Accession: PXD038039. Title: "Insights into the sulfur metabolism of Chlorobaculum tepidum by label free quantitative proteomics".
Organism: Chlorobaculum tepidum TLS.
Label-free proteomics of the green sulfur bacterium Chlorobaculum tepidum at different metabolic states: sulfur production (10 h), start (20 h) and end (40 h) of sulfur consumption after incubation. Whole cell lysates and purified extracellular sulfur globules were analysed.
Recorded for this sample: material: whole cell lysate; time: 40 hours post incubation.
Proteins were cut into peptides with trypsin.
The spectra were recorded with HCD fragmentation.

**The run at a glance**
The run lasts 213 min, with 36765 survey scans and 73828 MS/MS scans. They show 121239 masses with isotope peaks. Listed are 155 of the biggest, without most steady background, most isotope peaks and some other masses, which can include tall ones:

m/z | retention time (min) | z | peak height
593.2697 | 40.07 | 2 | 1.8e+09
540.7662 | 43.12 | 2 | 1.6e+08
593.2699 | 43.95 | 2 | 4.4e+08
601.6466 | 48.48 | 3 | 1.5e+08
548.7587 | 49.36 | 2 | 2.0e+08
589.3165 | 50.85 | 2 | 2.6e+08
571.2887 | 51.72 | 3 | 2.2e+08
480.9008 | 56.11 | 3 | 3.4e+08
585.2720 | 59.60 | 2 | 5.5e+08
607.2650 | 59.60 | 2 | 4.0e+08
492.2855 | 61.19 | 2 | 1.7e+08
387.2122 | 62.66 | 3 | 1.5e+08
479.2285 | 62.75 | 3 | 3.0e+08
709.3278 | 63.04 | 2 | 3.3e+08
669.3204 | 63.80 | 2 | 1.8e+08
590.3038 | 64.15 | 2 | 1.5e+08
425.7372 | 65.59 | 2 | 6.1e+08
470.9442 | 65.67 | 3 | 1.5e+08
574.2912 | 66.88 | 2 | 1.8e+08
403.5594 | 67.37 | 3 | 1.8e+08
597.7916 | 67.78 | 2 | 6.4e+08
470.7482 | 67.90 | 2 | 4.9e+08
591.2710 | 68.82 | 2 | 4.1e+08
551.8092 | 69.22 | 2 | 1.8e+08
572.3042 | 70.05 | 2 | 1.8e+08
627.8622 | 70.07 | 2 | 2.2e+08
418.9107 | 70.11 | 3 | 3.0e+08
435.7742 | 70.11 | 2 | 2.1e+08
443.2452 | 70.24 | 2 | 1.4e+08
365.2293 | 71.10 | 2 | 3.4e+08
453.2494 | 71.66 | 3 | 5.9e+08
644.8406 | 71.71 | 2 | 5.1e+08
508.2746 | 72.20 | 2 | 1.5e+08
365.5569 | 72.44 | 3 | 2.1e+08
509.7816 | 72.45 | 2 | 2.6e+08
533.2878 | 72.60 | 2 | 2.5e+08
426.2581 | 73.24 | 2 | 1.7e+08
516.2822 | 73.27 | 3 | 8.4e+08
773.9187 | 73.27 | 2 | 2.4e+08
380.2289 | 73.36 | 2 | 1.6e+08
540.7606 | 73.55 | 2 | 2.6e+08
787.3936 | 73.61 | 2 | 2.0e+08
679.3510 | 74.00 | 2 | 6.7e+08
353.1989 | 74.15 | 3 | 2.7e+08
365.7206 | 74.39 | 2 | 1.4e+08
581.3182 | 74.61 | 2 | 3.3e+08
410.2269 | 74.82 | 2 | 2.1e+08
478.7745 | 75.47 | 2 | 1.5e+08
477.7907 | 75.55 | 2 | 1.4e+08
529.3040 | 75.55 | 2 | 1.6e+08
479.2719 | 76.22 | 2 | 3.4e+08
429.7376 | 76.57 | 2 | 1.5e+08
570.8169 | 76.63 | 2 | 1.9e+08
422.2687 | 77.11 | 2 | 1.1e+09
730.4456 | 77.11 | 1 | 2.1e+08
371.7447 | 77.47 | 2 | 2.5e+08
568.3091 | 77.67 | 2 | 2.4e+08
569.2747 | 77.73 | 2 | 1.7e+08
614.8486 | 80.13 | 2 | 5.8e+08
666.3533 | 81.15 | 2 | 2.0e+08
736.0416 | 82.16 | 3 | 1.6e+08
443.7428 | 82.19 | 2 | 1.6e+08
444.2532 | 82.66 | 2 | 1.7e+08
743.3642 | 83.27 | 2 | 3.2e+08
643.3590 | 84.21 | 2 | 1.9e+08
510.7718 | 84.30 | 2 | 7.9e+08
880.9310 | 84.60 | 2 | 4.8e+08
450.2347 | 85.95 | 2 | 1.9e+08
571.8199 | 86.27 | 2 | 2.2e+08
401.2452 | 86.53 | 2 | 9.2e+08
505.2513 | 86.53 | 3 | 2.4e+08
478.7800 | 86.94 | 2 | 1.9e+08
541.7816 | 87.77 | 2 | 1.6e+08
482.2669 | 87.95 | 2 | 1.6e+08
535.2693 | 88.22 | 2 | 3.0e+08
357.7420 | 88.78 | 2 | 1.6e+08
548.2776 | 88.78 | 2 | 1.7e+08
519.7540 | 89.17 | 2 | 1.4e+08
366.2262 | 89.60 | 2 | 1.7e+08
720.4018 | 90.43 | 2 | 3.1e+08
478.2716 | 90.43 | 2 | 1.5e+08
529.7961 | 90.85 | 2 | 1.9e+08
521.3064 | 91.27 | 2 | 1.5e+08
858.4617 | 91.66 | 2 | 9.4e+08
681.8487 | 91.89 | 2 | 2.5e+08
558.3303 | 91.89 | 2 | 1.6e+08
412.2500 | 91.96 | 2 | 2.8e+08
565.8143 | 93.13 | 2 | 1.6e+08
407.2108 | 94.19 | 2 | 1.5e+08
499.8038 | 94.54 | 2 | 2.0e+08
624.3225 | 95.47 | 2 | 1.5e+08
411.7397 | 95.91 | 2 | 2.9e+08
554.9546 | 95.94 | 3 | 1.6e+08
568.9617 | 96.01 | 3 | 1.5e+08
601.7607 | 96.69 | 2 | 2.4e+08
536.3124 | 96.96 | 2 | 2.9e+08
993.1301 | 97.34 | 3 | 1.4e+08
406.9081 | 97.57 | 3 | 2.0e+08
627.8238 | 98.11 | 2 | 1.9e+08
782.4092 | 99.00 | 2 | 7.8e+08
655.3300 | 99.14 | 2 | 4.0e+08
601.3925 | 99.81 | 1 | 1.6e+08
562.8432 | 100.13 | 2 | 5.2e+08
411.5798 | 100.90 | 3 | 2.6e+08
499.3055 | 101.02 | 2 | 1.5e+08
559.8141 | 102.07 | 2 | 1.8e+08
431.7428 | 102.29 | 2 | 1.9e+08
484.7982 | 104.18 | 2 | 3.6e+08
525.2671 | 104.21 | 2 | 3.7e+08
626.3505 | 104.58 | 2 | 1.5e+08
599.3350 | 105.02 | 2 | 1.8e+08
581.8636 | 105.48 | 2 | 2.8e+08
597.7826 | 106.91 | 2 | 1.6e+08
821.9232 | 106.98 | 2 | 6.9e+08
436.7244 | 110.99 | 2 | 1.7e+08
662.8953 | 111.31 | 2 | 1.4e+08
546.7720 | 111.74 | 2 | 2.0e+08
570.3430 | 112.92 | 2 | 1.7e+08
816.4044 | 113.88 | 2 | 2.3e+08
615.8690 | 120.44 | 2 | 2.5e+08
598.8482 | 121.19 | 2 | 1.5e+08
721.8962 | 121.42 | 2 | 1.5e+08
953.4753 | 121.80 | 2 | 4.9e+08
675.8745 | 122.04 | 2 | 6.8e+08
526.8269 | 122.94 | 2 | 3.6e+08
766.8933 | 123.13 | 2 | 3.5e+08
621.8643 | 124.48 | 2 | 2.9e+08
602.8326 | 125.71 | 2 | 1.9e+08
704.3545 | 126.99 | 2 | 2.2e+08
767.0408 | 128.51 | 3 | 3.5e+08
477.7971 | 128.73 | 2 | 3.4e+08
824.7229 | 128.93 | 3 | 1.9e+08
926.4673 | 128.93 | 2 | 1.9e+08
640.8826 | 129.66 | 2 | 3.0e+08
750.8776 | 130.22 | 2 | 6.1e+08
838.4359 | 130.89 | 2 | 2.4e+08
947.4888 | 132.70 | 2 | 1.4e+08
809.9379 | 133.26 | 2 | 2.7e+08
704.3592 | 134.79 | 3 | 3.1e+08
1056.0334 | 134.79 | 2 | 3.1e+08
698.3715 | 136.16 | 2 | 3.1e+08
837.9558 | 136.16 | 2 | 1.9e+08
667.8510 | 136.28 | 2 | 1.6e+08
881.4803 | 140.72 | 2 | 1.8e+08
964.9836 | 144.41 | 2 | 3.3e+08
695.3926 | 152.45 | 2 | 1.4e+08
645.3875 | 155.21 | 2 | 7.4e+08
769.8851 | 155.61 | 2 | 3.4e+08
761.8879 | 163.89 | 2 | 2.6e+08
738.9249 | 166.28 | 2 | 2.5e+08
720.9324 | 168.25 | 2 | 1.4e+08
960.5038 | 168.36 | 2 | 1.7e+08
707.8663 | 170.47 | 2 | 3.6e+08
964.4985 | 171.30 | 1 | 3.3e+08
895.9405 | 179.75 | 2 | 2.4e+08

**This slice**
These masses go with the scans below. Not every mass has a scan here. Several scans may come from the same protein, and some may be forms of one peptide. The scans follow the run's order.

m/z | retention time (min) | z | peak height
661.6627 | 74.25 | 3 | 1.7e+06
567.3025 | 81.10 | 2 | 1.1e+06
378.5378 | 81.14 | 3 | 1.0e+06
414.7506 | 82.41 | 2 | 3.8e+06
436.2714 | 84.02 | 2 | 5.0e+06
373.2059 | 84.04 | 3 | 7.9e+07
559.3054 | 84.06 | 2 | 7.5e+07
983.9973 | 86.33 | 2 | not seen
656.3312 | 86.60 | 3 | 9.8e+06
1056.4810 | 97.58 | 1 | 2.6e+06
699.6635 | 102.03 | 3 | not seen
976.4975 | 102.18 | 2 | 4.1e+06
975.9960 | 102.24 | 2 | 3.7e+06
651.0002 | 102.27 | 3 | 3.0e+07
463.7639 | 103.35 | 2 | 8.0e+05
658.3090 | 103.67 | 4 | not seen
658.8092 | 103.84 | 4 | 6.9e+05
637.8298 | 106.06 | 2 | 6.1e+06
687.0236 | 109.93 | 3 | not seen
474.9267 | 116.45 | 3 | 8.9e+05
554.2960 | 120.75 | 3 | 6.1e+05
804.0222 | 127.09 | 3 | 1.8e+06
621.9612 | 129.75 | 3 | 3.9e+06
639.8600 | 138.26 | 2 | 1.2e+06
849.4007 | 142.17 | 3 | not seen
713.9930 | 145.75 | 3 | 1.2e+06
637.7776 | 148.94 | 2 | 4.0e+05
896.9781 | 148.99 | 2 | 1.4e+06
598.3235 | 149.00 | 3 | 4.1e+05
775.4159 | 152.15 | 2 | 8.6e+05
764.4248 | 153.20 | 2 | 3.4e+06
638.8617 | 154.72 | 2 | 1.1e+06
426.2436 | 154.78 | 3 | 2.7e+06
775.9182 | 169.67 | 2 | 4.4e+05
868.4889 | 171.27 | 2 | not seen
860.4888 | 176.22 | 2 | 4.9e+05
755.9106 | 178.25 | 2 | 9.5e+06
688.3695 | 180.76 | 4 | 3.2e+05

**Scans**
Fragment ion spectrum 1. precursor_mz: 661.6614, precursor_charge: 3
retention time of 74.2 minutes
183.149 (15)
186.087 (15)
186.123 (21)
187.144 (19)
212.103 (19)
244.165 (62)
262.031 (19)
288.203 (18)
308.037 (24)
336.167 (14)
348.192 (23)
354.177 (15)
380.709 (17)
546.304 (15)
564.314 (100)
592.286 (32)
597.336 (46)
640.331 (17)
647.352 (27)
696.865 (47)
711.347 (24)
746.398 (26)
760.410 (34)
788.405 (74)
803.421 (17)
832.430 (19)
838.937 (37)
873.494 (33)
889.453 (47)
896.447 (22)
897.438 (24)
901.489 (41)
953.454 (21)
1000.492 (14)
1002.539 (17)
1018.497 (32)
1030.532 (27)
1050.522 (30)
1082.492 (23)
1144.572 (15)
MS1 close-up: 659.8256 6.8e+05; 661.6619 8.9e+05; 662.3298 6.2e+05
Peptide: SGYQRPVIEGGQM[+15.9949]P[+15.9949]IYR (toss-up)
Protein: Large ribosomal subunit protein uL15 (rplO, Q8KAJ0), if the peptide is right
Fragment assignments: 336.167 (b6-H2O++), 546.304 (y4-H2O), 564.314 (y4), 592.286 (b5), 640.331 (prec-CH4SO+++), 647.352 (y5-CH4SO), 711.347 (y5), 760.410 (a7), 788.405 (b7), 832.430 (y7-CH4SO), 873.494 (a8), 889.453 (y8-CH4SO), 901.489 (b8), 953.454 (y8), 1002.539 (a9), 1018.497 (y9-CH4SO), 1030.532 (b9), 1082.492 (y9), 1144.572 (b11)

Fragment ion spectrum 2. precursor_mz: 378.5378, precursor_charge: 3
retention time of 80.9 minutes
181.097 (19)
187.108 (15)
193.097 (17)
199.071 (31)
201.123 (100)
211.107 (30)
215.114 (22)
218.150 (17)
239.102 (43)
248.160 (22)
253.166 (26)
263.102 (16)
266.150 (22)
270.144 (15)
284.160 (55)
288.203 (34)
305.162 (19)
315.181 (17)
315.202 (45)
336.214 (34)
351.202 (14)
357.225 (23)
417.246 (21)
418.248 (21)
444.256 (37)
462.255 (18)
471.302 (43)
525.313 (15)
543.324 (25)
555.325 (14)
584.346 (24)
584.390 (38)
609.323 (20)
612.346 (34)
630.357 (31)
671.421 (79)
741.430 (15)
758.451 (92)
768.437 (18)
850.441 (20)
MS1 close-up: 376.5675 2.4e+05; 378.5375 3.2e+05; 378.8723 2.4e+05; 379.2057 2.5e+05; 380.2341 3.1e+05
Peptide: M[+15.9949]DLSSLRPAK (near certain)
Protein: Large ribosomal subunit protein uL15 (rplO, Q8KAJ0)
Fragment assignments: 199.071 (b2-CH4SO), 201.123 (y2-NH3), 218.150 (y2), 315.202 (y3), 336.214 (y6++), 357.225 (int(SLR)), 444.256 (int(SSLR)), 471.302 (y4), 584.390 (y5), 671.421 (y6), 741.430 (y7-NH3), 758.451 (y7)

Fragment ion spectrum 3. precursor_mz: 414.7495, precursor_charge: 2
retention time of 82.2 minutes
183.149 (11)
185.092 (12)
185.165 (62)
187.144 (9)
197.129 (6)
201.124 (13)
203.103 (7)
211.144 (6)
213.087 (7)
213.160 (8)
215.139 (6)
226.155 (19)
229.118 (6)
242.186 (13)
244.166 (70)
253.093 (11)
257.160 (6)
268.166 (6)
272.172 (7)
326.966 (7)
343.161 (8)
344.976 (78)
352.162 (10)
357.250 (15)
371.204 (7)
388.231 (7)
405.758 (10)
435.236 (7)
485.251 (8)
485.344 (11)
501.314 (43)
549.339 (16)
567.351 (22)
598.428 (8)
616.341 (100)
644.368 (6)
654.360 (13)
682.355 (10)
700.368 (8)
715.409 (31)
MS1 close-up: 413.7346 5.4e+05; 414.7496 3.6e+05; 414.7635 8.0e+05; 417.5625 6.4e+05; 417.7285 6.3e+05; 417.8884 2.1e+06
Peptide: LVDLNVR (near certain)
Protein: BchE/P-methylase family protein (CT1903, Q8KB86)
Fragment assignments: 185.165 (a2), 213.160 (b2), 257.160 (y2-NH3), 343.161 (int(DLN)), 371.204 (y3-NH3), 388.231 (y3), 501.314 (y4), 616.341 (y5), 715.409 (y6)

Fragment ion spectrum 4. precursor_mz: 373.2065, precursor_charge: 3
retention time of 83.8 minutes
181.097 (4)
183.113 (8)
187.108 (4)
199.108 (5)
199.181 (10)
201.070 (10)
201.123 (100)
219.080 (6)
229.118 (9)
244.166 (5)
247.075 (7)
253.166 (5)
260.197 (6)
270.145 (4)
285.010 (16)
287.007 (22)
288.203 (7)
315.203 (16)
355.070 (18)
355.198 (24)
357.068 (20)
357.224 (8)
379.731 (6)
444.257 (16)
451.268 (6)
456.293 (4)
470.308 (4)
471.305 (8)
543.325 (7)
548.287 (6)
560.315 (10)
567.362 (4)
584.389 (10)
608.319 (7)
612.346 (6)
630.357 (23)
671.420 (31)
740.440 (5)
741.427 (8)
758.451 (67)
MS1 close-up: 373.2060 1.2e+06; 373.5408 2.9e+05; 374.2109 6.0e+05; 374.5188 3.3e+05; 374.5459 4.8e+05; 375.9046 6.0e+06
Against scan 2, this peptide measures about 15.99 Da lighter. Shared peaks include scan 2's y3, y4, y5, y6 and y7.
Peptide: MDLSSLRPAK (near certain)
Protein: Large ribosomal subunit protein uL15 (rplO, Q8KAJ0)
Fragment assignments: 201.123 (y2-NH3), 219.080 (a2), 229.118 (int(DL)), 247.075 (b2), 315.203 (y3), 357.224 (int(SLR)), 379.731 (y7++), 444.257 (int(SSLR)), 471.305 (y4), 567.362 (y5-NH3), 584.389 (y5), 671.420 (y6), 740.440 (y7-H2O), 741.427 (y7-NH3), 758.451 (y7)

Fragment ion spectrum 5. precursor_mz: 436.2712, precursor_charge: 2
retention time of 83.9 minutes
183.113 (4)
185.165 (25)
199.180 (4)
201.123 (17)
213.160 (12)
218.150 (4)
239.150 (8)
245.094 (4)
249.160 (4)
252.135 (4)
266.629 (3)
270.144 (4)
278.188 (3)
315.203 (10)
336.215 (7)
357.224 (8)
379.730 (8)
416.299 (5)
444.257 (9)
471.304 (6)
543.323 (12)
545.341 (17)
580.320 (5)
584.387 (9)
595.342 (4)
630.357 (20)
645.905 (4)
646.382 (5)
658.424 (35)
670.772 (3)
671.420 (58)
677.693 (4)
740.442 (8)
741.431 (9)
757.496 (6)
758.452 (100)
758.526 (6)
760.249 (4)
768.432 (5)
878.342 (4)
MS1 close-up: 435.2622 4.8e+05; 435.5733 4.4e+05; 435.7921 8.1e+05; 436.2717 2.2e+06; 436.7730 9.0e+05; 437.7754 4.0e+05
Against scan 4, the neutral mass is about 246.07 Da lighter. The two peak together, so the shorter may have broken off the longer in the ion source. The peaks in common include scan 4's y3, y4, y5, y6, y7 and y7++.
Peptide: LSSLRPAK (near certain)
Protein: Large ribosomal subunit protein uL15 (rplO, Q8KAJ0)
Fragment assignments: 183.113 (b2-H2O), 201.123 (b2), 218.150 (y2), 270.144 (b3-H2O), 315.203 (y3), 336.215 (y6++), 357.224 (int(SLR)), 379.730 (y7++), 444.257 (int(SSLR)), 471.304 (y4), 584.387 (y5), 671.420 (y6), 740.442 (y7-H2O), 741.431 (y7-NH3), 758.452 (y7)

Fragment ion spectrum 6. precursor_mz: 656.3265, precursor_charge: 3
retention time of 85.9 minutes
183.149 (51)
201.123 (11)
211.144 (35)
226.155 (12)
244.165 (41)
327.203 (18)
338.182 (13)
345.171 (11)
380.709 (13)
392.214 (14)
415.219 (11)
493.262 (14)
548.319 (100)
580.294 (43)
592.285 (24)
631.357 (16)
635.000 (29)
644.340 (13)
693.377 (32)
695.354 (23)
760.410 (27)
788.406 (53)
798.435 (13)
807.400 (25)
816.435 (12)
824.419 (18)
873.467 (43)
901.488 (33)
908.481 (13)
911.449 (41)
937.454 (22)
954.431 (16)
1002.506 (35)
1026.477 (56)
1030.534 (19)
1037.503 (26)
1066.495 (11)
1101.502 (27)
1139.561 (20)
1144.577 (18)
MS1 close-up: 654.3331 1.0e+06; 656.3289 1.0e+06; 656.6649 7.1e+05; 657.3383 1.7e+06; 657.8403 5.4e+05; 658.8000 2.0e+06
Peptide: SGYQRPVIEGGQM[+15.9949]PIYR (very likely)
Protein: Large ribosomal subunit protein uL15 (rplO, Q8KAJ0)
Fragment assignments: 338.182 (y2), 345.171 (b6++), 548.319 (y4), 592.285 (b5), 631.357 (y5-CH4SO), 635.000 (prec-CH4SO+++), 695.354 (y5), 760.410 (a7), 788.406 (b7), 816.435 (y7-CH4SO), 901.488 (b8), 937.454 (y8), 1002.506 (y9-CH4SO), 1030.534 (b9), 1066.495 (y9), 1144.577 (b11)

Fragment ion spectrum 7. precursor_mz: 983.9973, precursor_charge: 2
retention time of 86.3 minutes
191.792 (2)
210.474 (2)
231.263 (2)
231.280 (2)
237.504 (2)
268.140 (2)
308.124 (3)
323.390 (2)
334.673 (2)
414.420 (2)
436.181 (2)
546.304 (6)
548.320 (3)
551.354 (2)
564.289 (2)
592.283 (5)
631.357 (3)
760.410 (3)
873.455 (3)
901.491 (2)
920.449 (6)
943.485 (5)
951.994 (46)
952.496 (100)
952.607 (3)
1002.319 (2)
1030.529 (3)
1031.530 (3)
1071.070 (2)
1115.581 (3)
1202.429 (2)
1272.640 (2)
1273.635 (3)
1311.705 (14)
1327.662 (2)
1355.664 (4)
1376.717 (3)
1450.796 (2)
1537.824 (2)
The same neutral mass as scan 6, at another charge and at about the same time. Shared peaks include scan 6's b5, b8, b9 and y4.
Peptide: SGYQRPVIEGGQM[+15.9949]PIYR (very likely)
Protein: Large ribosomal subunit protein uL15 (rplO, Q8KAJ0)
Fragment assignments: 308.124 (b3), 436.181 (b4), 548.320 (y4), 564.289 (a5), 592.283 (b5), 631.357 (y5-CH4SO), 873.455 (y8-CH4SO), 901.491 (b8), 951.994 (prec-CH4SO++), 952.496 (prec-CH4SO++ iso1), 1030.529 (b9), 1031.530 (b9 iso1), 1115.581 (y10-CH4SO), 1272.640 (b12), 1273.635 (b12 iso1), 1311.705 (y12-CH4SO), 1355.664 (b13-CH4SO)

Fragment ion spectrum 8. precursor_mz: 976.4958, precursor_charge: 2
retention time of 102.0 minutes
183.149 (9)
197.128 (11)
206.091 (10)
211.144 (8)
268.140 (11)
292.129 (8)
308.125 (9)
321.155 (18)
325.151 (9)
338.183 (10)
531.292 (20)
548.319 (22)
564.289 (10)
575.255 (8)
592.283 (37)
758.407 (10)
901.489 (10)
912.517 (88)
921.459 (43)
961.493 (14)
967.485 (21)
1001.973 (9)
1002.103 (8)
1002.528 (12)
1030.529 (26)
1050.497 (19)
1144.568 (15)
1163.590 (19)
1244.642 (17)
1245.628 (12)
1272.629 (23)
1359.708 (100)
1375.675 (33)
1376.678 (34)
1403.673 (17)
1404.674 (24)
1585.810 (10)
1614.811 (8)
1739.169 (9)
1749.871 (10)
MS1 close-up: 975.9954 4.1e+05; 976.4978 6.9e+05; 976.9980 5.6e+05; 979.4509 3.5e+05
Peptide: SGYQRPVIEGGQMPIYR as its M+1 isotope (near certain)
Protein: Large ribosomal subunit protein uL15 (rplO, Q8KAJ0)
Fragment assignments: 183.149 (int(PI-CO)), 197.128 (int(PV)), 211.144 (int(PI)), 292.129 (int(YQ)), 308.125 (b3), 321.155 (y2-NH3), 338.183 (y2), 531.292 (y4-NH3), 548.319 (y4), 564.289 (a5), 575.255 (b5-NH3), 592.283 (b5), 758.407 (y13++), 901.489 (b8), 921.459 (y8), 967.485 (prec-NH3++), 1030.529 (b9), 1050.497 (y9), 1144.568 (b11), 1163.590 (y10), 1244.642 (y11-H2O), 1245.628 (y11-NH3), 1272.629 (b12), 1359.708 (y12), 1375.675 (a13), 1376.678 (a13 iso1), 1403.673 (b13), 1404.674 (b13 iso1)

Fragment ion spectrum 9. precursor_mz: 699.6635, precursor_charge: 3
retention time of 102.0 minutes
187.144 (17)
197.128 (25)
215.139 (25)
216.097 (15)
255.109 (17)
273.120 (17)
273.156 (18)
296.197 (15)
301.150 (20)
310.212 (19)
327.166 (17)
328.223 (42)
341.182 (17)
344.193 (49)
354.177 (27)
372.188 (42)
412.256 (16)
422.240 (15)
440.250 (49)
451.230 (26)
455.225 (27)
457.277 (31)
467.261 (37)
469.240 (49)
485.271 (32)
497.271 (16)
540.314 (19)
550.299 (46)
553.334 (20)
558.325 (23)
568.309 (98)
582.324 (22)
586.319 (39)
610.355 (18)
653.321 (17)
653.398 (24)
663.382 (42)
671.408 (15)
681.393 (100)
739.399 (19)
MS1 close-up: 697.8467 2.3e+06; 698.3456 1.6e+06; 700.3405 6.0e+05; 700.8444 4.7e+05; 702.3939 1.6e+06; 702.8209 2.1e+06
Peptide: EGNLASYGPPHFDHDTLAR (toss-up)
Protein: Alpha-amylase family protein (CT0977, Q8KDR8), if the peptide is right
Fragment assignments: 273.120 (a3), 653.321 (y11++)

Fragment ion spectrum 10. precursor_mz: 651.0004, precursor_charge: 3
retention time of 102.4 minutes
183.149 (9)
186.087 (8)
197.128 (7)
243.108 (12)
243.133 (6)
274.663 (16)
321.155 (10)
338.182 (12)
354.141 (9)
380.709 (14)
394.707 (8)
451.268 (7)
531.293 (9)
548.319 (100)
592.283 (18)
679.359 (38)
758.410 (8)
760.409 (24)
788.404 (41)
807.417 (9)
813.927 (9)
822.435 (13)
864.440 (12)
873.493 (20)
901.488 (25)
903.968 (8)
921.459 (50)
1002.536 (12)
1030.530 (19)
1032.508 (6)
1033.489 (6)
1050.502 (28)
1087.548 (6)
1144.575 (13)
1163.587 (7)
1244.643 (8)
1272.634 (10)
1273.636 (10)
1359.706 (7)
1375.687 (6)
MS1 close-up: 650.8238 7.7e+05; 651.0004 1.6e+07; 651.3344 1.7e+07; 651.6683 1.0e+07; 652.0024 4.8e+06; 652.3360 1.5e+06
Compared with scan 6, the neutral mass is about 15.98 Da lighter. Shared peaks include that scan's b5, b7, b8, b9, b11, y2 and y4. Moved by the same mass: scan 6's y5 to 679.359, y8 to 921.459, y9 to 1050.502.
Peptide: SGYQRPVIEGGQMPIYR (near certain)
Protein: Large ribosomal subunit protein uL15 (rplO, Q8KAJ0)
Fragment assignments: 186.087 (int(GQ)), 197.128 (int(PV)), 243.108 (int(GGQ)), 243.133 (int(IE)), 274.663 (y4++), 321.155 (y2-NH3), 338.182 (y2), 394.707 (b7++), 451.268 (y3), 531.293 (y4-NH3), 548.319 (y4), 592.283 (b5), 679.359 (y5), 758.410 (y13++), 760.409 (a7), 788.404 (b7), 807.417 (y6), 813.927 (y14-NH3++), 822.435 (y14++), 864.440 (y7), 873.493 (a8), 901.488 (b8), 903.968 (y15++), 921.459 (y8), 1002.536 (a9), 1030.530 (b9), 1050.502 (y9), 1087.548 (b10), 1144.575 (b11), 1163.587 (y10), 1244.643 (y11-H2O), 1272.634 (b12), 1273.636 (b12 iso1), 1359.706 (y12)

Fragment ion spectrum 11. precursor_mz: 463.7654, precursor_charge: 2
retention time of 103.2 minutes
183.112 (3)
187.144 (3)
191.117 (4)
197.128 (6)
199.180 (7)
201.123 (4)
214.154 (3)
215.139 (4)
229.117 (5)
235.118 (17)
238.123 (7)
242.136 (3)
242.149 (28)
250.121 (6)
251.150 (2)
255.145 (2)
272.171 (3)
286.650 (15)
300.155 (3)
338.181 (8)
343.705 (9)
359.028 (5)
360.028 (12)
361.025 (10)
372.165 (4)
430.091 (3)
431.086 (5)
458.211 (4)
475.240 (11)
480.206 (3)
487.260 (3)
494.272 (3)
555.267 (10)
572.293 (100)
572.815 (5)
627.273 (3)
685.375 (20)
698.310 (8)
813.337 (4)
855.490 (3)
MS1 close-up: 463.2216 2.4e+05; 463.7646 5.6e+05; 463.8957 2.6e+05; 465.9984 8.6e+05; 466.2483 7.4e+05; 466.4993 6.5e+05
Peptide: AGIIPHYR (near certain)
Protein: Alpha-amylase family protein (CT0977, Q8KDR8)
Fragment assignments: 214.154 (a3), 235.118 (int(PH)), 242.149 (b3), 286.650 (y4++), 338.181 (y2), 458.211 (y3-NH3), 475.240 (y3), 555.267 (y4-NH3), 572.293 (y4), 685.375 (y5), 855.490 (y7)

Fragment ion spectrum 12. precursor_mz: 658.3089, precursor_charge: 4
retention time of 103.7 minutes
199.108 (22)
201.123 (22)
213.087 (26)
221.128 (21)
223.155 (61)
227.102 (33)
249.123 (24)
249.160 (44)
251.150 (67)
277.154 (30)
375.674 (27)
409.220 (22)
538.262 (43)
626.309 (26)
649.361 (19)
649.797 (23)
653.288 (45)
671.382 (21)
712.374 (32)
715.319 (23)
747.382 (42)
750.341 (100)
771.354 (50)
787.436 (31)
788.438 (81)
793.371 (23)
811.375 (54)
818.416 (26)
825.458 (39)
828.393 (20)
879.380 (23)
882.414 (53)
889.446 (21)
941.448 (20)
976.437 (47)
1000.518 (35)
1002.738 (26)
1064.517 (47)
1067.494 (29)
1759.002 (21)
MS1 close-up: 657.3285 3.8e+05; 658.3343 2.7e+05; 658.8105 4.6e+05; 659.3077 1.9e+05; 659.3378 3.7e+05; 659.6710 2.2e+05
Peptide: IYEQVDKHDFHELPEPDEAYR (very likely)
Protein: Alpha-amylase family protein (CT0977, Q8KDR8)
Fragment assignments: 249.160 (a2), 277.154 (b2), 375.674 (y6++), 409.220 (y3), 538.262 (y4), 653.288 (y5), 750.341 (y6), 771.354 (b12++), 879.380 (y7), 976.437 (y8)

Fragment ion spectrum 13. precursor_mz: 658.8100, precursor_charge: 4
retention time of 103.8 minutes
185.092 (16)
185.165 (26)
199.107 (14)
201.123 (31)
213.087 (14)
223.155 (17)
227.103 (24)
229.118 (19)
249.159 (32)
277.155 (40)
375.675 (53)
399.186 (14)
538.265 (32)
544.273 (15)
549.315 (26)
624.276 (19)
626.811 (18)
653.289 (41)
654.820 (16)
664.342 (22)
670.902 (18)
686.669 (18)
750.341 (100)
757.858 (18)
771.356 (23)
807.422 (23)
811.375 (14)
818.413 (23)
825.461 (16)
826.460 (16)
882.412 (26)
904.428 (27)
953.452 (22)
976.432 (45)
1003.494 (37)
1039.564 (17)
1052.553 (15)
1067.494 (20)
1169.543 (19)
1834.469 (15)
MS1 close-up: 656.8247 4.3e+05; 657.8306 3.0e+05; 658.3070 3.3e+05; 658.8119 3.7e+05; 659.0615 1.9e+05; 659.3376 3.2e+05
Peptide: IYEQVDKHDFHELPEPDEAYR as its M+2 isotope (very likely)
Protein: Alpha-amylase family protein (CT0977, Q8KDR8)
Fragment assignments: 249.159 (a2), 277.155 (b2), 375.675 (y6++), 538.265 (y4), 653.289 (y5), 750.341 (y6), 771.356 (b12++), 976.432 (y8)

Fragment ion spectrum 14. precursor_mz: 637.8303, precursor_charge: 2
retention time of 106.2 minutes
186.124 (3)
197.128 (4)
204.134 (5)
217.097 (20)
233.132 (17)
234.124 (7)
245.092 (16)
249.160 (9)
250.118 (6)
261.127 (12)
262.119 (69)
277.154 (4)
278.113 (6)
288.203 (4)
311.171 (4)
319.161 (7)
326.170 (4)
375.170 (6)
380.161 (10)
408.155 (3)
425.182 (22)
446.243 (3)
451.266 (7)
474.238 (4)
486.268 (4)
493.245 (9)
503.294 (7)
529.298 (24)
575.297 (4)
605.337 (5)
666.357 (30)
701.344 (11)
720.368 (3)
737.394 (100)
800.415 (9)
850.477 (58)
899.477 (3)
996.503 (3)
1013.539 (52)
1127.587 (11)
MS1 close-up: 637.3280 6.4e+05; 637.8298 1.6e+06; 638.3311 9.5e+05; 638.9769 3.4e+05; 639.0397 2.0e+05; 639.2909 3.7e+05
Peptide: FNYIAYNTIR (near certain)
Protein: Alpha-amylase family protein (CT0977, Q8KDR8)
Fragment assignments: 234.124 (a2), 245.092 (b2-NH3), 249.160 (int(YI-CO)), 250.118 (int(NY-CO)), 262.119 (b2), 277.154 (int(YI)), 278.113 (int(NY)), 288.203 (y2), 408.155 (b3-NH3), 425.182 (b3), 486.268 (y4-NH3), 503.294 (y4), 666.357 (y5), 720.368 (y6-NH3), 737.394 (y6), 850.477 (y7), 1013.539 (y8), 1127.587 (y9)
Likely interfering peptide: M[+15.9949]LNVVGDPIDGK [z=2] - 204.134 (y2), 261.127 (b2), 319.161 (y3), 375.170 (b3), 474.238 (b4), 529.298 (y5), 701.344 (y7), 800.415 (y8), 899.477 (y9)

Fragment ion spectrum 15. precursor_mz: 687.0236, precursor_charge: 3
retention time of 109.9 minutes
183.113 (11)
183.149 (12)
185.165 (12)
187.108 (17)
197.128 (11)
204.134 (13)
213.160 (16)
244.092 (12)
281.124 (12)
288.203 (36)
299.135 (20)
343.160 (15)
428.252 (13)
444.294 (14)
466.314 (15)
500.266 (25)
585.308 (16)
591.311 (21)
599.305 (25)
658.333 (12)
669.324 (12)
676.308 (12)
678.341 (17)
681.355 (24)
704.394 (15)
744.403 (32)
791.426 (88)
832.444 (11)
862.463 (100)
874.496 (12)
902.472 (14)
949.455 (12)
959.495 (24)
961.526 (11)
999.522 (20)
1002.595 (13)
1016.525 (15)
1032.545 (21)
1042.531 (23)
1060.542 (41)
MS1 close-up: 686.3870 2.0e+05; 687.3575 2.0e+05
Peptide: RVPLYDSAGTHASLSSELR (near certain)
Protein: Biopolymer transporter ExbD (CT1584, Q8KC42)
Fragment assignments: 197.128 (int(VP)), 288.203 (y2), 466.314 (b4), 500.266 (y9++), 591.311 (y5), 599.305 (b11++), 658.333 (y13++), 678.341 (b13++), 681.355 (prec-NH3+++), 704.394 (y6), 744.403 (b6), 791.426 (y7), 862.463 (y8), 902.472 (b8), 959.495 (b9), 999.522 (y9), 1032.545 (a10), 1042.531 (b10-H2O), 1060.542 (b10)

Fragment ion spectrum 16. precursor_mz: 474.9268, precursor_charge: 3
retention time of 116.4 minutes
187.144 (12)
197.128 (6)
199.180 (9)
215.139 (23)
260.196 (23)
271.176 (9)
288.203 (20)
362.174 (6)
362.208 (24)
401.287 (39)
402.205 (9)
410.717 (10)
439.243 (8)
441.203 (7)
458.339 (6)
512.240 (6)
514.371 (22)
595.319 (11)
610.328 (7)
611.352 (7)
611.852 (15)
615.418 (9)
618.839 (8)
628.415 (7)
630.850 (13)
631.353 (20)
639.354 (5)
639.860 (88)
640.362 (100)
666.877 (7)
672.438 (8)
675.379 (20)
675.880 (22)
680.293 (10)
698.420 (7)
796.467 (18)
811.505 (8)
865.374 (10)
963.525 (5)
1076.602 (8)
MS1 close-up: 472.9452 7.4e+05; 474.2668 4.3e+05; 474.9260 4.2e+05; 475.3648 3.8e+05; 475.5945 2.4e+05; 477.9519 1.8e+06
Peptide: not identified

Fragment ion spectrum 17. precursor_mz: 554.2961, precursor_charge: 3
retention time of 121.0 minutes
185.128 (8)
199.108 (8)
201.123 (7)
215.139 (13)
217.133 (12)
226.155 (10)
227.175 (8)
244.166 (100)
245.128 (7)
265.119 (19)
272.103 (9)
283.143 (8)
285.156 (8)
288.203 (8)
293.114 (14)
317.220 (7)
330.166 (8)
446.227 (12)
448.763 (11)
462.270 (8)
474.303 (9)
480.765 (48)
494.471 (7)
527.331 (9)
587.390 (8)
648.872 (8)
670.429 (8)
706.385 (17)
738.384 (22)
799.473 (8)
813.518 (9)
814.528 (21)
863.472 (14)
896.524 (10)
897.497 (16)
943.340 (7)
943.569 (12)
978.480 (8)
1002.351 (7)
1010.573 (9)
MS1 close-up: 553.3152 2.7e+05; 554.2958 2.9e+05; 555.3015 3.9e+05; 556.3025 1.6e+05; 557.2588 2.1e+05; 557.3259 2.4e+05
Peptide: unassigned

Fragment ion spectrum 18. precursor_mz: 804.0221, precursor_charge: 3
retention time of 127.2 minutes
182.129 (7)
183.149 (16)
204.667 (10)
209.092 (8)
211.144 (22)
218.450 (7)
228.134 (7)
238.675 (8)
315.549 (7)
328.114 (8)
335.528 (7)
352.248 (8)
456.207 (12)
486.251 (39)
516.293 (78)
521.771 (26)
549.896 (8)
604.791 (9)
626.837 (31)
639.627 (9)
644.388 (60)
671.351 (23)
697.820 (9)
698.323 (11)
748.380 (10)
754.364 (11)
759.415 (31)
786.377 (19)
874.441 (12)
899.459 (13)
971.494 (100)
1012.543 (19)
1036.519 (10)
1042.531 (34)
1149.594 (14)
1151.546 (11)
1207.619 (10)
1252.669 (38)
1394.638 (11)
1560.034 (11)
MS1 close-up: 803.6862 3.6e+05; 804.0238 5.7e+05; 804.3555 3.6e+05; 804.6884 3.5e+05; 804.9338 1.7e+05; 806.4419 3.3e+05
Peptide: unidentified

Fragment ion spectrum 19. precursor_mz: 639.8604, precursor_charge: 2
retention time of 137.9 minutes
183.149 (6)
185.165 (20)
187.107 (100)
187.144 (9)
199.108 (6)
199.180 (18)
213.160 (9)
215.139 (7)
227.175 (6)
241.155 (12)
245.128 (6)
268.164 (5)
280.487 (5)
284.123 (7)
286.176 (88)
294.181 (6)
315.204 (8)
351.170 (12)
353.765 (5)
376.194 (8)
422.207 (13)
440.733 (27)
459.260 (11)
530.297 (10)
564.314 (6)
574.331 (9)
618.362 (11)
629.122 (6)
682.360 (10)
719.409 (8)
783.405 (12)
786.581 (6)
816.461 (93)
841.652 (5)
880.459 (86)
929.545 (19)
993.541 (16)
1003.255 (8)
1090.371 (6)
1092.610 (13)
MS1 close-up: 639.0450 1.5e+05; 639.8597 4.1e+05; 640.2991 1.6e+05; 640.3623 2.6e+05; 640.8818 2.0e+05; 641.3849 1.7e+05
Peptide: SVVLPTFLAGM[+15.9949]K (near certain)
Protein: arsenite-transporting ATPase (CT0116, Q8KG52)
Fragment assignments: 185.165 (int(VL-CO)), 187.107 (b2), 199.108 (int(PT)), 213.160 (int(VL)), 268.164 (b3-H2O), 286.176 (b3), 351.170 (y3), 422.207 (y4), 440.733 (y8++), 459.260 (int(LPTF)), 530.297 (int(PTFLA)), 618.362 (y6-CH4SO), 682.360 (y6), 719.409 (y7-CH4SO), 783.405 (y7), 816.461 (y8-CH4SO), 880.459 (y8), 929.545 (y9-CH4SO), 993.541 (y9), 1092.610 (y10)

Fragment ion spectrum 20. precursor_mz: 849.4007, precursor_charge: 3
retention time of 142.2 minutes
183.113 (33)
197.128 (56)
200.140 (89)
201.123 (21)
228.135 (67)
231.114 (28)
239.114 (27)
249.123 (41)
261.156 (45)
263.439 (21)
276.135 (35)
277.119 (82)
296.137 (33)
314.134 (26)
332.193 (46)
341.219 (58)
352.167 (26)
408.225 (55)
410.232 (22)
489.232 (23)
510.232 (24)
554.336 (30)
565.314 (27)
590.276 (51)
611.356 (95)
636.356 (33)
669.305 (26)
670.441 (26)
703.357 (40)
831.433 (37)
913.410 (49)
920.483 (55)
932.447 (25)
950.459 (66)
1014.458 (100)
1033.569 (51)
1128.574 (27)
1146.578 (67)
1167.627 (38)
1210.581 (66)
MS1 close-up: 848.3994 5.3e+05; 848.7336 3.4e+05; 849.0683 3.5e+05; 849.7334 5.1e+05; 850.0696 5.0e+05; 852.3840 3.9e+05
Peptide: NLLFAGNSNFEEPVTGTM[+15.9949]EFGQK (very likely)
Protein: Alpha-amylase family protein (CT0977, Q8KDR8)
Fragment assignments: 200.140 (a2), 228.135 (b2), 276.135 (int(FAG)), 332.193 (y3), 341.219 (b3), 913.410 (y8), 950.459 (y9-CH4SO), 1014.458 (y9), 1146.578 (y11-CH4SO), 1210.581 (y11)

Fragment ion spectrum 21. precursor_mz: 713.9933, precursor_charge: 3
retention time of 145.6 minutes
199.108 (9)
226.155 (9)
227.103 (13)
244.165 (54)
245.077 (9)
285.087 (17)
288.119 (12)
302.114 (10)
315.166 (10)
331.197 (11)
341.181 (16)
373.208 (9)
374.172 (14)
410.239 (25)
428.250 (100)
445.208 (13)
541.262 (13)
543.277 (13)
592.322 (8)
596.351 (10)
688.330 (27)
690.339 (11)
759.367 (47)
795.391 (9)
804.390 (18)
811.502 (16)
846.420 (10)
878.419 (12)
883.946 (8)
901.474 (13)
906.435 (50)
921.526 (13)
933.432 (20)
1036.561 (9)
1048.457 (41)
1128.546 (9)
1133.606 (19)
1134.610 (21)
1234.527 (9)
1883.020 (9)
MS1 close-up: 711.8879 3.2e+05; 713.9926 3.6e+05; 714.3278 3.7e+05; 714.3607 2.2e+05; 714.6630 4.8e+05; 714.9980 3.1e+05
Peptide: KDAPEFAFWDENFDPSPK (near certain)
Protein: Alpha-amylase family protein (CT0977, Q8KDR8)
Fragment assignments: 226.155 (y2-H2O), 227.103 (b2-NH3), 244.165 (y2), 245.077 (int(DE)), 302.114 (int(WD)), 315.166 (b3), 331.197 (y3), 374.172 (int(PEF)), 410.239 (y4-H2O), 428.250 (y4), 445.208 (b8-NH3++), 541.262 (b5), 543.277 (y5), 688.330 (b6), 690.339 (y6), 759.367 (b7), 804.390 (y7), 906.435 (b8), 933.432 (y8), 1048.457 (y9), 1234.527 (y10)

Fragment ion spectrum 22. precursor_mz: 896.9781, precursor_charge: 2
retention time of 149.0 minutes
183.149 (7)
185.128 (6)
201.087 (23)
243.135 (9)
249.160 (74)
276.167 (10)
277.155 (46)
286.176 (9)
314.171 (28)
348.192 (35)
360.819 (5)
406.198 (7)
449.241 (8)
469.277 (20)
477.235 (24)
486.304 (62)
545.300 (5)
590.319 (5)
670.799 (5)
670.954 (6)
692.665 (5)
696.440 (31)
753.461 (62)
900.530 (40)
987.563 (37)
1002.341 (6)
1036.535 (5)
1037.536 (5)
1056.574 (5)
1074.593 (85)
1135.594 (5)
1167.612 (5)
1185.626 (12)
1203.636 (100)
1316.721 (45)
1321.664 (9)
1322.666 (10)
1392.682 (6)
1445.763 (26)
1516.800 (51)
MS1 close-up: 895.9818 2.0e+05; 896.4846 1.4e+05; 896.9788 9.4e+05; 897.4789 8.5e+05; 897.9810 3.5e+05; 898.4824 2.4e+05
Peptide: YIAEIESSFGPIPITR (near certain)
Protein: arsenite-transporting ATPase (CT0116, Q8KG52)
Fragment assignments: 185.128 (int(IA)), 201.087 (int(AE)), 243.135 (int(EI)), 249.160 (a2), 276.167 (y2), 277.155 (b2), 314.171 (int(IAE)), 348.192 (b3), 449.241 (a4), 469.277 (y4-NH3), 477.235 (b4), 486.304 (y4), 590.319 (b5), 696.440 (y6), 753.461 (y7), 900.530 (y8), 987.563 (y9), 1074.593 (y10), 1185.626 (y11-H2O), 1203.636 (y11), 1316.721 (y12), 1445.763 (y13), 1516.800 (y14)

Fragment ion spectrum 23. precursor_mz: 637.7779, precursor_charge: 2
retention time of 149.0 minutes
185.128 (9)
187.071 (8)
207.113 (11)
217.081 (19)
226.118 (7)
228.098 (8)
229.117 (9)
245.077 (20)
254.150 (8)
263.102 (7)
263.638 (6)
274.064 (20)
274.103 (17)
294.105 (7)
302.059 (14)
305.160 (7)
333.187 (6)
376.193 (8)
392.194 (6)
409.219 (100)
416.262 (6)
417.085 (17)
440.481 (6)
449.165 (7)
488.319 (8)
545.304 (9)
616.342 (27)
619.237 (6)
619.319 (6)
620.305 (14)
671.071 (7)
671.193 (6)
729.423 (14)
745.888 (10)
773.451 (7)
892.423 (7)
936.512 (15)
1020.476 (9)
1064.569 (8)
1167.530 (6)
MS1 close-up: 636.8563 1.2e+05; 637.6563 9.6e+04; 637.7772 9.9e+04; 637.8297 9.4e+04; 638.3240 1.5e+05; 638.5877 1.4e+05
Peptide: no reliable match

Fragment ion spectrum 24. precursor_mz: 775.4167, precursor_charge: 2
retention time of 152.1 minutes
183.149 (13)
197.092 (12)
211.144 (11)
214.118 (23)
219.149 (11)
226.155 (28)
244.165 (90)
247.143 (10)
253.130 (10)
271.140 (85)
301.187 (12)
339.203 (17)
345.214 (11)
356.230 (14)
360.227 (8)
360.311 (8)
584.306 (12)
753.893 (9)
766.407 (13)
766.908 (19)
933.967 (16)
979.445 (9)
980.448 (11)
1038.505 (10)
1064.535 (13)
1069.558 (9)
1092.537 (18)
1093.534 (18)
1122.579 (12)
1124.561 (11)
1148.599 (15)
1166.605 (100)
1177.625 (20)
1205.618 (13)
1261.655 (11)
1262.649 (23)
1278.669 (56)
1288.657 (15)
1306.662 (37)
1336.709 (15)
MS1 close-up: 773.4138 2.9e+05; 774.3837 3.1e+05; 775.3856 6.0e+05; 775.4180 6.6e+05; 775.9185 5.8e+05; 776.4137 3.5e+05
Peptide: VNGLPFEEALLTPK with a sodium ion in place of a proton (+21.982 Da) (unlocalised) (very likely)
Protein: Large ribosomal subunit protein uL15 (rplO, Q8KAJ0)
Fragment assignments: 183.149 (int(LP-CO)), 197.092 (b2-NH3), 211.144 (int(LP)), 214.118 (b2), 226.155 (y2-H2O), 244.165 (y2), 253.130 (b3-H2O), 271.140 (b3), 345.214 (y3), 766.407 (prec-H2O++), 766.908 (prec-NH3++), 979.445 (b9), 1064.535 (a10), 1069.558 (y9), 1092.537 (b10), 1093.534 (b10 iso1), 1148.599 (y10-H2O), 1166.605 (y10), 1177.625 (a11), 1205.618 (b11), 1278.669 (a12), 1288.657 (b12-H2O), 1306.662 (b12), 1336.709 (y12)

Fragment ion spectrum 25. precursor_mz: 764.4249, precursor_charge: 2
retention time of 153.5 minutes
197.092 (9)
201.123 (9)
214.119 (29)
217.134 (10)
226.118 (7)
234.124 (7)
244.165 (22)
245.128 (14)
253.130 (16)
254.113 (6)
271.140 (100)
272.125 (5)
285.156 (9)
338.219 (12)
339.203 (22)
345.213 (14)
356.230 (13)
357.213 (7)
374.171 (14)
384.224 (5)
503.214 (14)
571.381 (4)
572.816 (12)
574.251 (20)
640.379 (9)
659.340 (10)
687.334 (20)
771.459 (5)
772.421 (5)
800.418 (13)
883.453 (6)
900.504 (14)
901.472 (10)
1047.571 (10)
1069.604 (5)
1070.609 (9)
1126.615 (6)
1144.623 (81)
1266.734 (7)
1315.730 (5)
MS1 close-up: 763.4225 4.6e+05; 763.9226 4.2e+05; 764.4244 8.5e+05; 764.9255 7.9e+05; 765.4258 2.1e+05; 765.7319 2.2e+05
Compared with scan 24, this peptide measures about 21.98 Da lighter. Recurring here: that scan's b2, b3, y2 and y3. Moved by the same mass: scan 24's y9 to 1047.571, y10 to 1144.623.
Peptide: VNGLPFEEALLTPK (near certain)
Protein: Large ribosomal subunit protein uL15 (rplO, Q8KAJ0)
Fragment assignments: 197.092 (b2-NH3), 214.119 (b2), 217.134 (int(PF-CO)), 244.165 (y2), 245.128 (int(PF)), 253.130 (b3-H2O), 254.113 (b3-NH3), 271.140 (b3), 285.156 (int(NGL)), 345.213 (y3), 356.230 (a4), 374.171 (int(PFE)), 384.224 (b4), 503.214 (int(PFEE)), 571.381 (y5), 572.816 (y10++), 574.251 (int(PFEEA)), 687.334 (int(PFEEAL)), 771.459 (y7), 900.504 (y8), 1047.571 (y9), 1126.615 (y10-H2O), 1144.623 (y10)

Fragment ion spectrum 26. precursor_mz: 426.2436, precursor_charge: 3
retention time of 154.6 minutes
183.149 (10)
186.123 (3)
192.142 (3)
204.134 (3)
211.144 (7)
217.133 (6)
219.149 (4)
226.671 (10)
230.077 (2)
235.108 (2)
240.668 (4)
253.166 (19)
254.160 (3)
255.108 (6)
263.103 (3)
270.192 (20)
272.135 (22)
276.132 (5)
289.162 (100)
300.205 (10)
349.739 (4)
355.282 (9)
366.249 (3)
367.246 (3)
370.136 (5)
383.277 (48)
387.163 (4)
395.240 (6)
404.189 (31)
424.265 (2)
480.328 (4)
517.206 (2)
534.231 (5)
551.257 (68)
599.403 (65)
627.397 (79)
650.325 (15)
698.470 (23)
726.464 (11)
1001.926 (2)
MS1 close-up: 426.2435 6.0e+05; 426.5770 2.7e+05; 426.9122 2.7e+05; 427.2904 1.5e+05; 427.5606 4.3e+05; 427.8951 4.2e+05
Peptide: LRLPFVFDNR (near certain)
Protein: arsenite-transporting ATPase (CT0116, Q8KG52)
Fragment assignments: 183.149 (int(LP-CO)), 192.142 (b3++), 211.144 (int(LP)), 230.077 (int(DN)), 235.108 (int(FD-CO)), 240.668 (b4++), 253.166 (b2-NH3), 263.103 (int(FD)), 270.192 (b2), 272.135 (y2-NH3), 276.132 (y4++), 289.162 (y2), 355.282 (a3), 366.249 (b3-NH3), 367.246 (int(RLP)), 383.277 (b3), 387.163 (y3-NH3), 404.189 (y3), 480.328 (b4), 534.231 (y4-NH3), 551.257 (y4), 599.403 (a5), 627.397 (b5), 650.325 (y5), 698.470 (a6), 726.464 (b6)

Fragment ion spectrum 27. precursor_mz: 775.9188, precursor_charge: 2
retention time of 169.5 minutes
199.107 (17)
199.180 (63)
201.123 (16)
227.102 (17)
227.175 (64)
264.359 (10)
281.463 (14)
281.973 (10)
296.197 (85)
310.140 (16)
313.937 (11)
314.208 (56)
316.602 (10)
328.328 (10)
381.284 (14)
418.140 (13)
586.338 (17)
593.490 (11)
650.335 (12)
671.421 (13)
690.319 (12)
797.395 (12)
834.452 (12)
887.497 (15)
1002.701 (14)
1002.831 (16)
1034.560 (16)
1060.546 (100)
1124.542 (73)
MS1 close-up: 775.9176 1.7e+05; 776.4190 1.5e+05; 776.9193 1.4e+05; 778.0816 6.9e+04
Peptide: LLSIPETFGWM[+15.9949]LK (very likely)
Protein: arsenite-transporting ATPase (CT0116, Q8KG52)
Fragment assignments: 199.107 (int(PE-CO)), 199.180 (a2), 201.123 (int(LS)), 227.102 (int(PE)), 227.175 (b2), 296.197 (b3-H2O), 314.208 (b3), 586.338 (y5-CH4SO), 650.335 (y5), 797.395 (y6), 834.452 (y7-CH4SO), 1060.546 (y9-CH4SO), 1124.542 (y9)

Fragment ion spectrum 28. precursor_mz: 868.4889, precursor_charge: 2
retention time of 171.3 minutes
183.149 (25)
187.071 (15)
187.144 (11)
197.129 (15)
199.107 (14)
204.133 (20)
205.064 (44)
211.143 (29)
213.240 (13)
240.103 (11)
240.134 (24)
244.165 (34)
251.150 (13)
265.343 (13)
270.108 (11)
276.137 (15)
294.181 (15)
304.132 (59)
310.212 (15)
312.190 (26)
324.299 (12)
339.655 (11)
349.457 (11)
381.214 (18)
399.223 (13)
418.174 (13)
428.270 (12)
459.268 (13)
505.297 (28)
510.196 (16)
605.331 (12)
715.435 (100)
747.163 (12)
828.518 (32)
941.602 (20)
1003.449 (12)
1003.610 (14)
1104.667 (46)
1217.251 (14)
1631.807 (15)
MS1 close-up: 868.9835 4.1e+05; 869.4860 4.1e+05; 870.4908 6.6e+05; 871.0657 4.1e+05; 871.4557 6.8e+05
Peptide: M[+15.9949]GVNTLYLLPLTSIGK (near certain)
Protein: Alpha-amylase family protein (CT0977, Q8KDR8)
Fragment assignments: 183.149 (int(LP-CO)), 204.133 (y2), 205.064 (b2), 211.143 (int(LP)), 240.134 (b3-CH4SO), 276.137 (a3), 294.181 (int(PLT-H2O)), 304.132 (b3), 312.190 (int(PLT)), 399.223 (int(PLTS)), 418.174 (b4), 505.297 (y5), 715.435 (y7), 828.518 (y8), 941.602 (y9), 1104.667 (y10)

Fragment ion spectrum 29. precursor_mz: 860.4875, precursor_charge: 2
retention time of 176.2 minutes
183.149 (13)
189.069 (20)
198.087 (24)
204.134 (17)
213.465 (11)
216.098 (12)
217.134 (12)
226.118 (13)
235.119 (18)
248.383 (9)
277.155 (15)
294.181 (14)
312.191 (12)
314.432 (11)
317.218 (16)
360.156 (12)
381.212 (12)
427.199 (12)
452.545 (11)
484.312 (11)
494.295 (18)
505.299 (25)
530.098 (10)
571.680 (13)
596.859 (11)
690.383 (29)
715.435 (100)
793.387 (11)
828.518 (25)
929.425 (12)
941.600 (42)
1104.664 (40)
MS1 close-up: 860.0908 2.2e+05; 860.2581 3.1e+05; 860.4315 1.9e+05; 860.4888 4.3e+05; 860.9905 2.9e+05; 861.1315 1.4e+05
Relative to scan 28, this peptide measures about 16.00 Da lighter. Shared peaks include that scan's y2, y5, y7, y8, y9 and y10.
Peptide: MGVNTLYLLPLTSIGK (near certain)
Protein: Alpha-amylase family protein (CT0977, Q8KDR8)
Fragment assignments: 189.069 (b2), 198.087 (int(NT-H2O)), 204.134 (y2), 216.098 (int(NT)), 277.155 (int(LY)), 294.181 (int(PLT-H2O)), 312.191 (int(PLT)), 317.218 (y3), 505.299 (y5), 715.435 (y7), 828.518 (y8), 941.600 (y9), 1104.664 (y10)

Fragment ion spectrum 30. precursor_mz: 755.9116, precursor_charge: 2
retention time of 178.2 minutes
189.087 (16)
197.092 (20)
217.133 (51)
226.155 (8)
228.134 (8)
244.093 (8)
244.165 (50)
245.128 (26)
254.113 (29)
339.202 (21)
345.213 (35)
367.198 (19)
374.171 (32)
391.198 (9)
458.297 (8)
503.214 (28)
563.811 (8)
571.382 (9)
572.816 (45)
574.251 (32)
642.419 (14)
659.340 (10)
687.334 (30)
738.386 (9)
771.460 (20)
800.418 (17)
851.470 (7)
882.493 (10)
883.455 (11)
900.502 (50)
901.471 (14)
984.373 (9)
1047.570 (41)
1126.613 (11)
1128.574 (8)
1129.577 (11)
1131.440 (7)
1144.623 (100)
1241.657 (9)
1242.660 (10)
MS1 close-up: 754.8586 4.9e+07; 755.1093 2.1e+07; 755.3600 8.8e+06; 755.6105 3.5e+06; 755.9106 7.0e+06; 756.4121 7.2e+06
Relative to scan 25, this peptide measures about 17.03 Da lighter. Recurring here: scan 25's y2, y3, y5, y7, y8, y9, y10 and y10++. Moved by the same mass: scan 25's b2 to 197.092, b3 to 254.113, b4 to 367.198.
Peptide: VN[-17.0265]GLPFEEALLTPK (likely)
Protein: Large ribosomal subunit protein uL15 (rplO, Q8KAJ0), if the peptide is right
Fragment assignments: 197.092 (b2), 217.133 (int(PF-CO)), 226.155 (y2-H2O), 244.165 (y2), 245.128 (int(PF)), 254.113 (b3), 339.202 (a4), 345.213 (y3), 367.198 (b4), 374.171 (int(PFE)), 458.297 (y4), 503.214 (int(PFEE)), 563.811 (y10-H2O++), 571.382 (y5), 572.816 (y10++), 574.251 (int(PFEEA)), 642.419 (y6), 687.334 (int(PFEEAL)), 771.460 (y7), 882.493 (y8-H2O), 900.502 (y8), 1047.570 (y9), 1126.613 (y10-H2O), 1144.623 (y10)

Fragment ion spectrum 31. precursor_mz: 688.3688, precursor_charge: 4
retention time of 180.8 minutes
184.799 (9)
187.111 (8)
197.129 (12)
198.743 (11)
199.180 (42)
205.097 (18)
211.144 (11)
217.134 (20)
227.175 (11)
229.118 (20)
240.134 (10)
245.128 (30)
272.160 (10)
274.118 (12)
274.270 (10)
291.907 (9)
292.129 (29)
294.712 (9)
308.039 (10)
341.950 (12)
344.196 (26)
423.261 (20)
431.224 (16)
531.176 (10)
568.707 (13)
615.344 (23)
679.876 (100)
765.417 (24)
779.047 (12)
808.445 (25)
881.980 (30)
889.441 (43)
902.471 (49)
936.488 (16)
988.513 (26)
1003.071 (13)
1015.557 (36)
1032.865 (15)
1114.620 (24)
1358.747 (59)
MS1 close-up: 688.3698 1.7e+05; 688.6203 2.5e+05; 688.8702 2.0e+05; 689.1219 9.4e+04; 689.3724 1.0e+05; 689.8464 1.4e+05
Peptide: LKEEGFNAVFGSLPFVIHDVQYIK (very likely)
Protein: Alpha-amylase family protein (CT0977, Q8KDR8)
Fragment assignments: 205.097 (int(GF)), 211.144 (int(LP)), 217.134 (int(PF-CO)), 245.128 (int(PF)), 292.129 (int(QY)), 344.196 (int(PFV)), 423.261 (y3), 679.876 (y11++), 765.417 (y6), 808.445 (y14++), 881.980 (y15++), 889.441 (b8), 902.471 (y7), 988.513 (b9), 1015.557 (y8), 1114.620 (y9), 1358.747 (y11)

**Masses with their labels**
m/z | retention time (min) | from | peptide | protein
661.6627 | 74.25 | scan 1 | SGYQRPVIEGGQM[+15.9949]P[+15.9949]IYR (uncertain) | rplO, if the peptide is right
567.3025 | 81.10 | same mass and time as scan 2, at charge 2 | M[+15.9949]DLSSLRPAK | rplO
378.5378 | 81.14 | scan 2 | M[+15.9949]DLSSLRPAK | rplO
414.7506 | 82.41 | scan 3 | LVDLNVR | BchE/P-methylase family protein (Q8KB86)
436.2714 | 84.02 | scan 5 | LSSLRPAK | rplO
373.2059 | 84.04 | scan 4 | MDLSSLRPAK | rplO
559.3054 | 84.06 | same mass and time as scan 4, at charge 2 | MDLSSLRPAK | rplO
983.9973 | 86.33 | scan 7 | SGYQRPVIEGGQM[+15.9949]PIYR | rplO
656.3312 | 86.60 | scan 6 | SGYQRPVIEGGQM[+15.9949]PIYR | rplO
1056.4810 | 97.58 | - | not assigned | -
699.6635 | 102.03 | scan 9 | EGNLASYGPPHFDHDTLAR (uncertain) | Alpha-amylase family protein (Q8KDR8), if the peptide is right
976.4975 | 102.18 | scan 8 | SGYQRPVIEGGQMPIYR as its M+1 isotope | rplO
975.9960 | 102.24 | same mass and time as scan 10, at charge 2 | SGYQRPVIEGGQMPIYR | rplO
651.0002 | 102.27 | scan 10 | SGYQRPVIEGGQMPIYR | rplO
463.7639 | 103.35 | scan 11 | AGIIPHYR | Alpha-amylase family protein (Q8KDR8)
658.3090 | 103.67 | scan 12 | IYEQVDKHDFHELPEPDEAYR | Alpha-amylase family protein (Q8KDR8)
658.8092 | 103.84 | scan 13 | IYEQVDKHDFHELPEPDEAYR as its M+2 isotope | Alpha-amylase family protein (Q8KDR8)
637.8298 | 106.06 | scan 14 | FNYIAYNTIR | Alpha-amylase family protein (Q8KDR8)
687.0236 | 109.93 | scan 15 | RVPLYDSAGTHASLSSELR | Biopolymer transporter ExbD (Q8KC42)
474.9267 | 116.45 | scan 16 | not assigned | -
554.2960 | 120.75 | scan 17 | not assigned | -
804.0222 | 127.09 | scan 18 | not assigned | -
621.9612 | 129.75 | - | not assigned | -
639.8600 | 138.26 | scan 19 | SVVLPTFLAGM[+15.9949]K | arsenite-transporting ATPase (Q8KG52)
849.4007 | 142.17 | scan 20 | NLLFAGNSNFEEPVTGTM[+15.9949]EFGQK | Alpha-amylase family protein (Q8KDR8)
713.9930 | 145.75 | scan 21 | KDAPEFAFWDENFDPSPK | Alpha-amylase family protein (Q8KDR8)
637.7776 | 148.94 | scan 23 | not assigned | -
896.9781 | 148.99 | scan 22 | YIAEIESSFGPIPITR | arsenite-transporting ATPase (Q8KG52)
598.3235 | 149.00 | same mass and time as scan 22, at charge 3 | YIAEIESSFGPIPITR | arsenite-transporting ATPase (Q8KG52)
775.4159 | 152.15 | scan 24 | VNGLPFEEALLTPK with a sodium ion in place of a proton (+21.982 Da); the site is not settled | rplO
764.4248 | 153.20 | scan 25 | VNGLPFEEALLTPK | rplO
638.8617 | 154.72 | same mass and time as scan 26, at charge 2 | LRLPFVFDNR | arsenite-transporting ATPase (Q8KG52)
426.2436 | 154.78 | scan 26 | LRLPFVFDNR | arsenite-transporting ATPase (Q8KG52)
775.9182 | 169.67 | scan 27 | LLSIPETFGWM[+15.9949]LK | arsenite-transporting ATPase (Q8KG52)
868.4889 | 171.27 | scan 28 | M[+15.9949]GVNTLYLLPLTSIGK | Alpha-amylase family protein (Q8KDR8)
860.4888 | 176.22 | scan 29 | MGVNTLYLLPLTSIGK | Alpha-amylase family protein (Q8KDR8)
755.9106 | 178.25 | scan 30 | VN[-17.0265]GLPFEEALLTPK (uncertain) | rplO, if the peptide is right
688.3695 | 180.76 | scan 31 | LKEEGFNAVFGSLPFVIHDVQYIK | Alpha-amylase family protein (Q8KDR8)

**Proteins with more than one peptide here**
- Scans 2, 4, 5, 6, 7, 8, 10, 24 and 25: 4 peptides of Large ribosomal subunit protein uL15 (rplO, Q8KAJ0). These scans cover residues 1-10, 42-58 and 158-171 of its 186 residues. Scans 1 and 30 may belong here too.
- Scans 11, 12, 13, 14, 20, 21, 28, 29 and 31: 7 peptides of Alpha-amylase family protein (CT0977, Q8KDR8). These scans cover residues 86-101, 199-219, 278-287, 308-315, 345-386 and 540-562 of its 602 residues. Scan 9 may belong here too.
- Scans 19, 22, 26 and 27: 4 peptides of arsenite-transporting ATPase (CT0116, Q8KG52). These scans cover residues 141-153, 268-283, 334-343 and 365-376 of its 398 residues.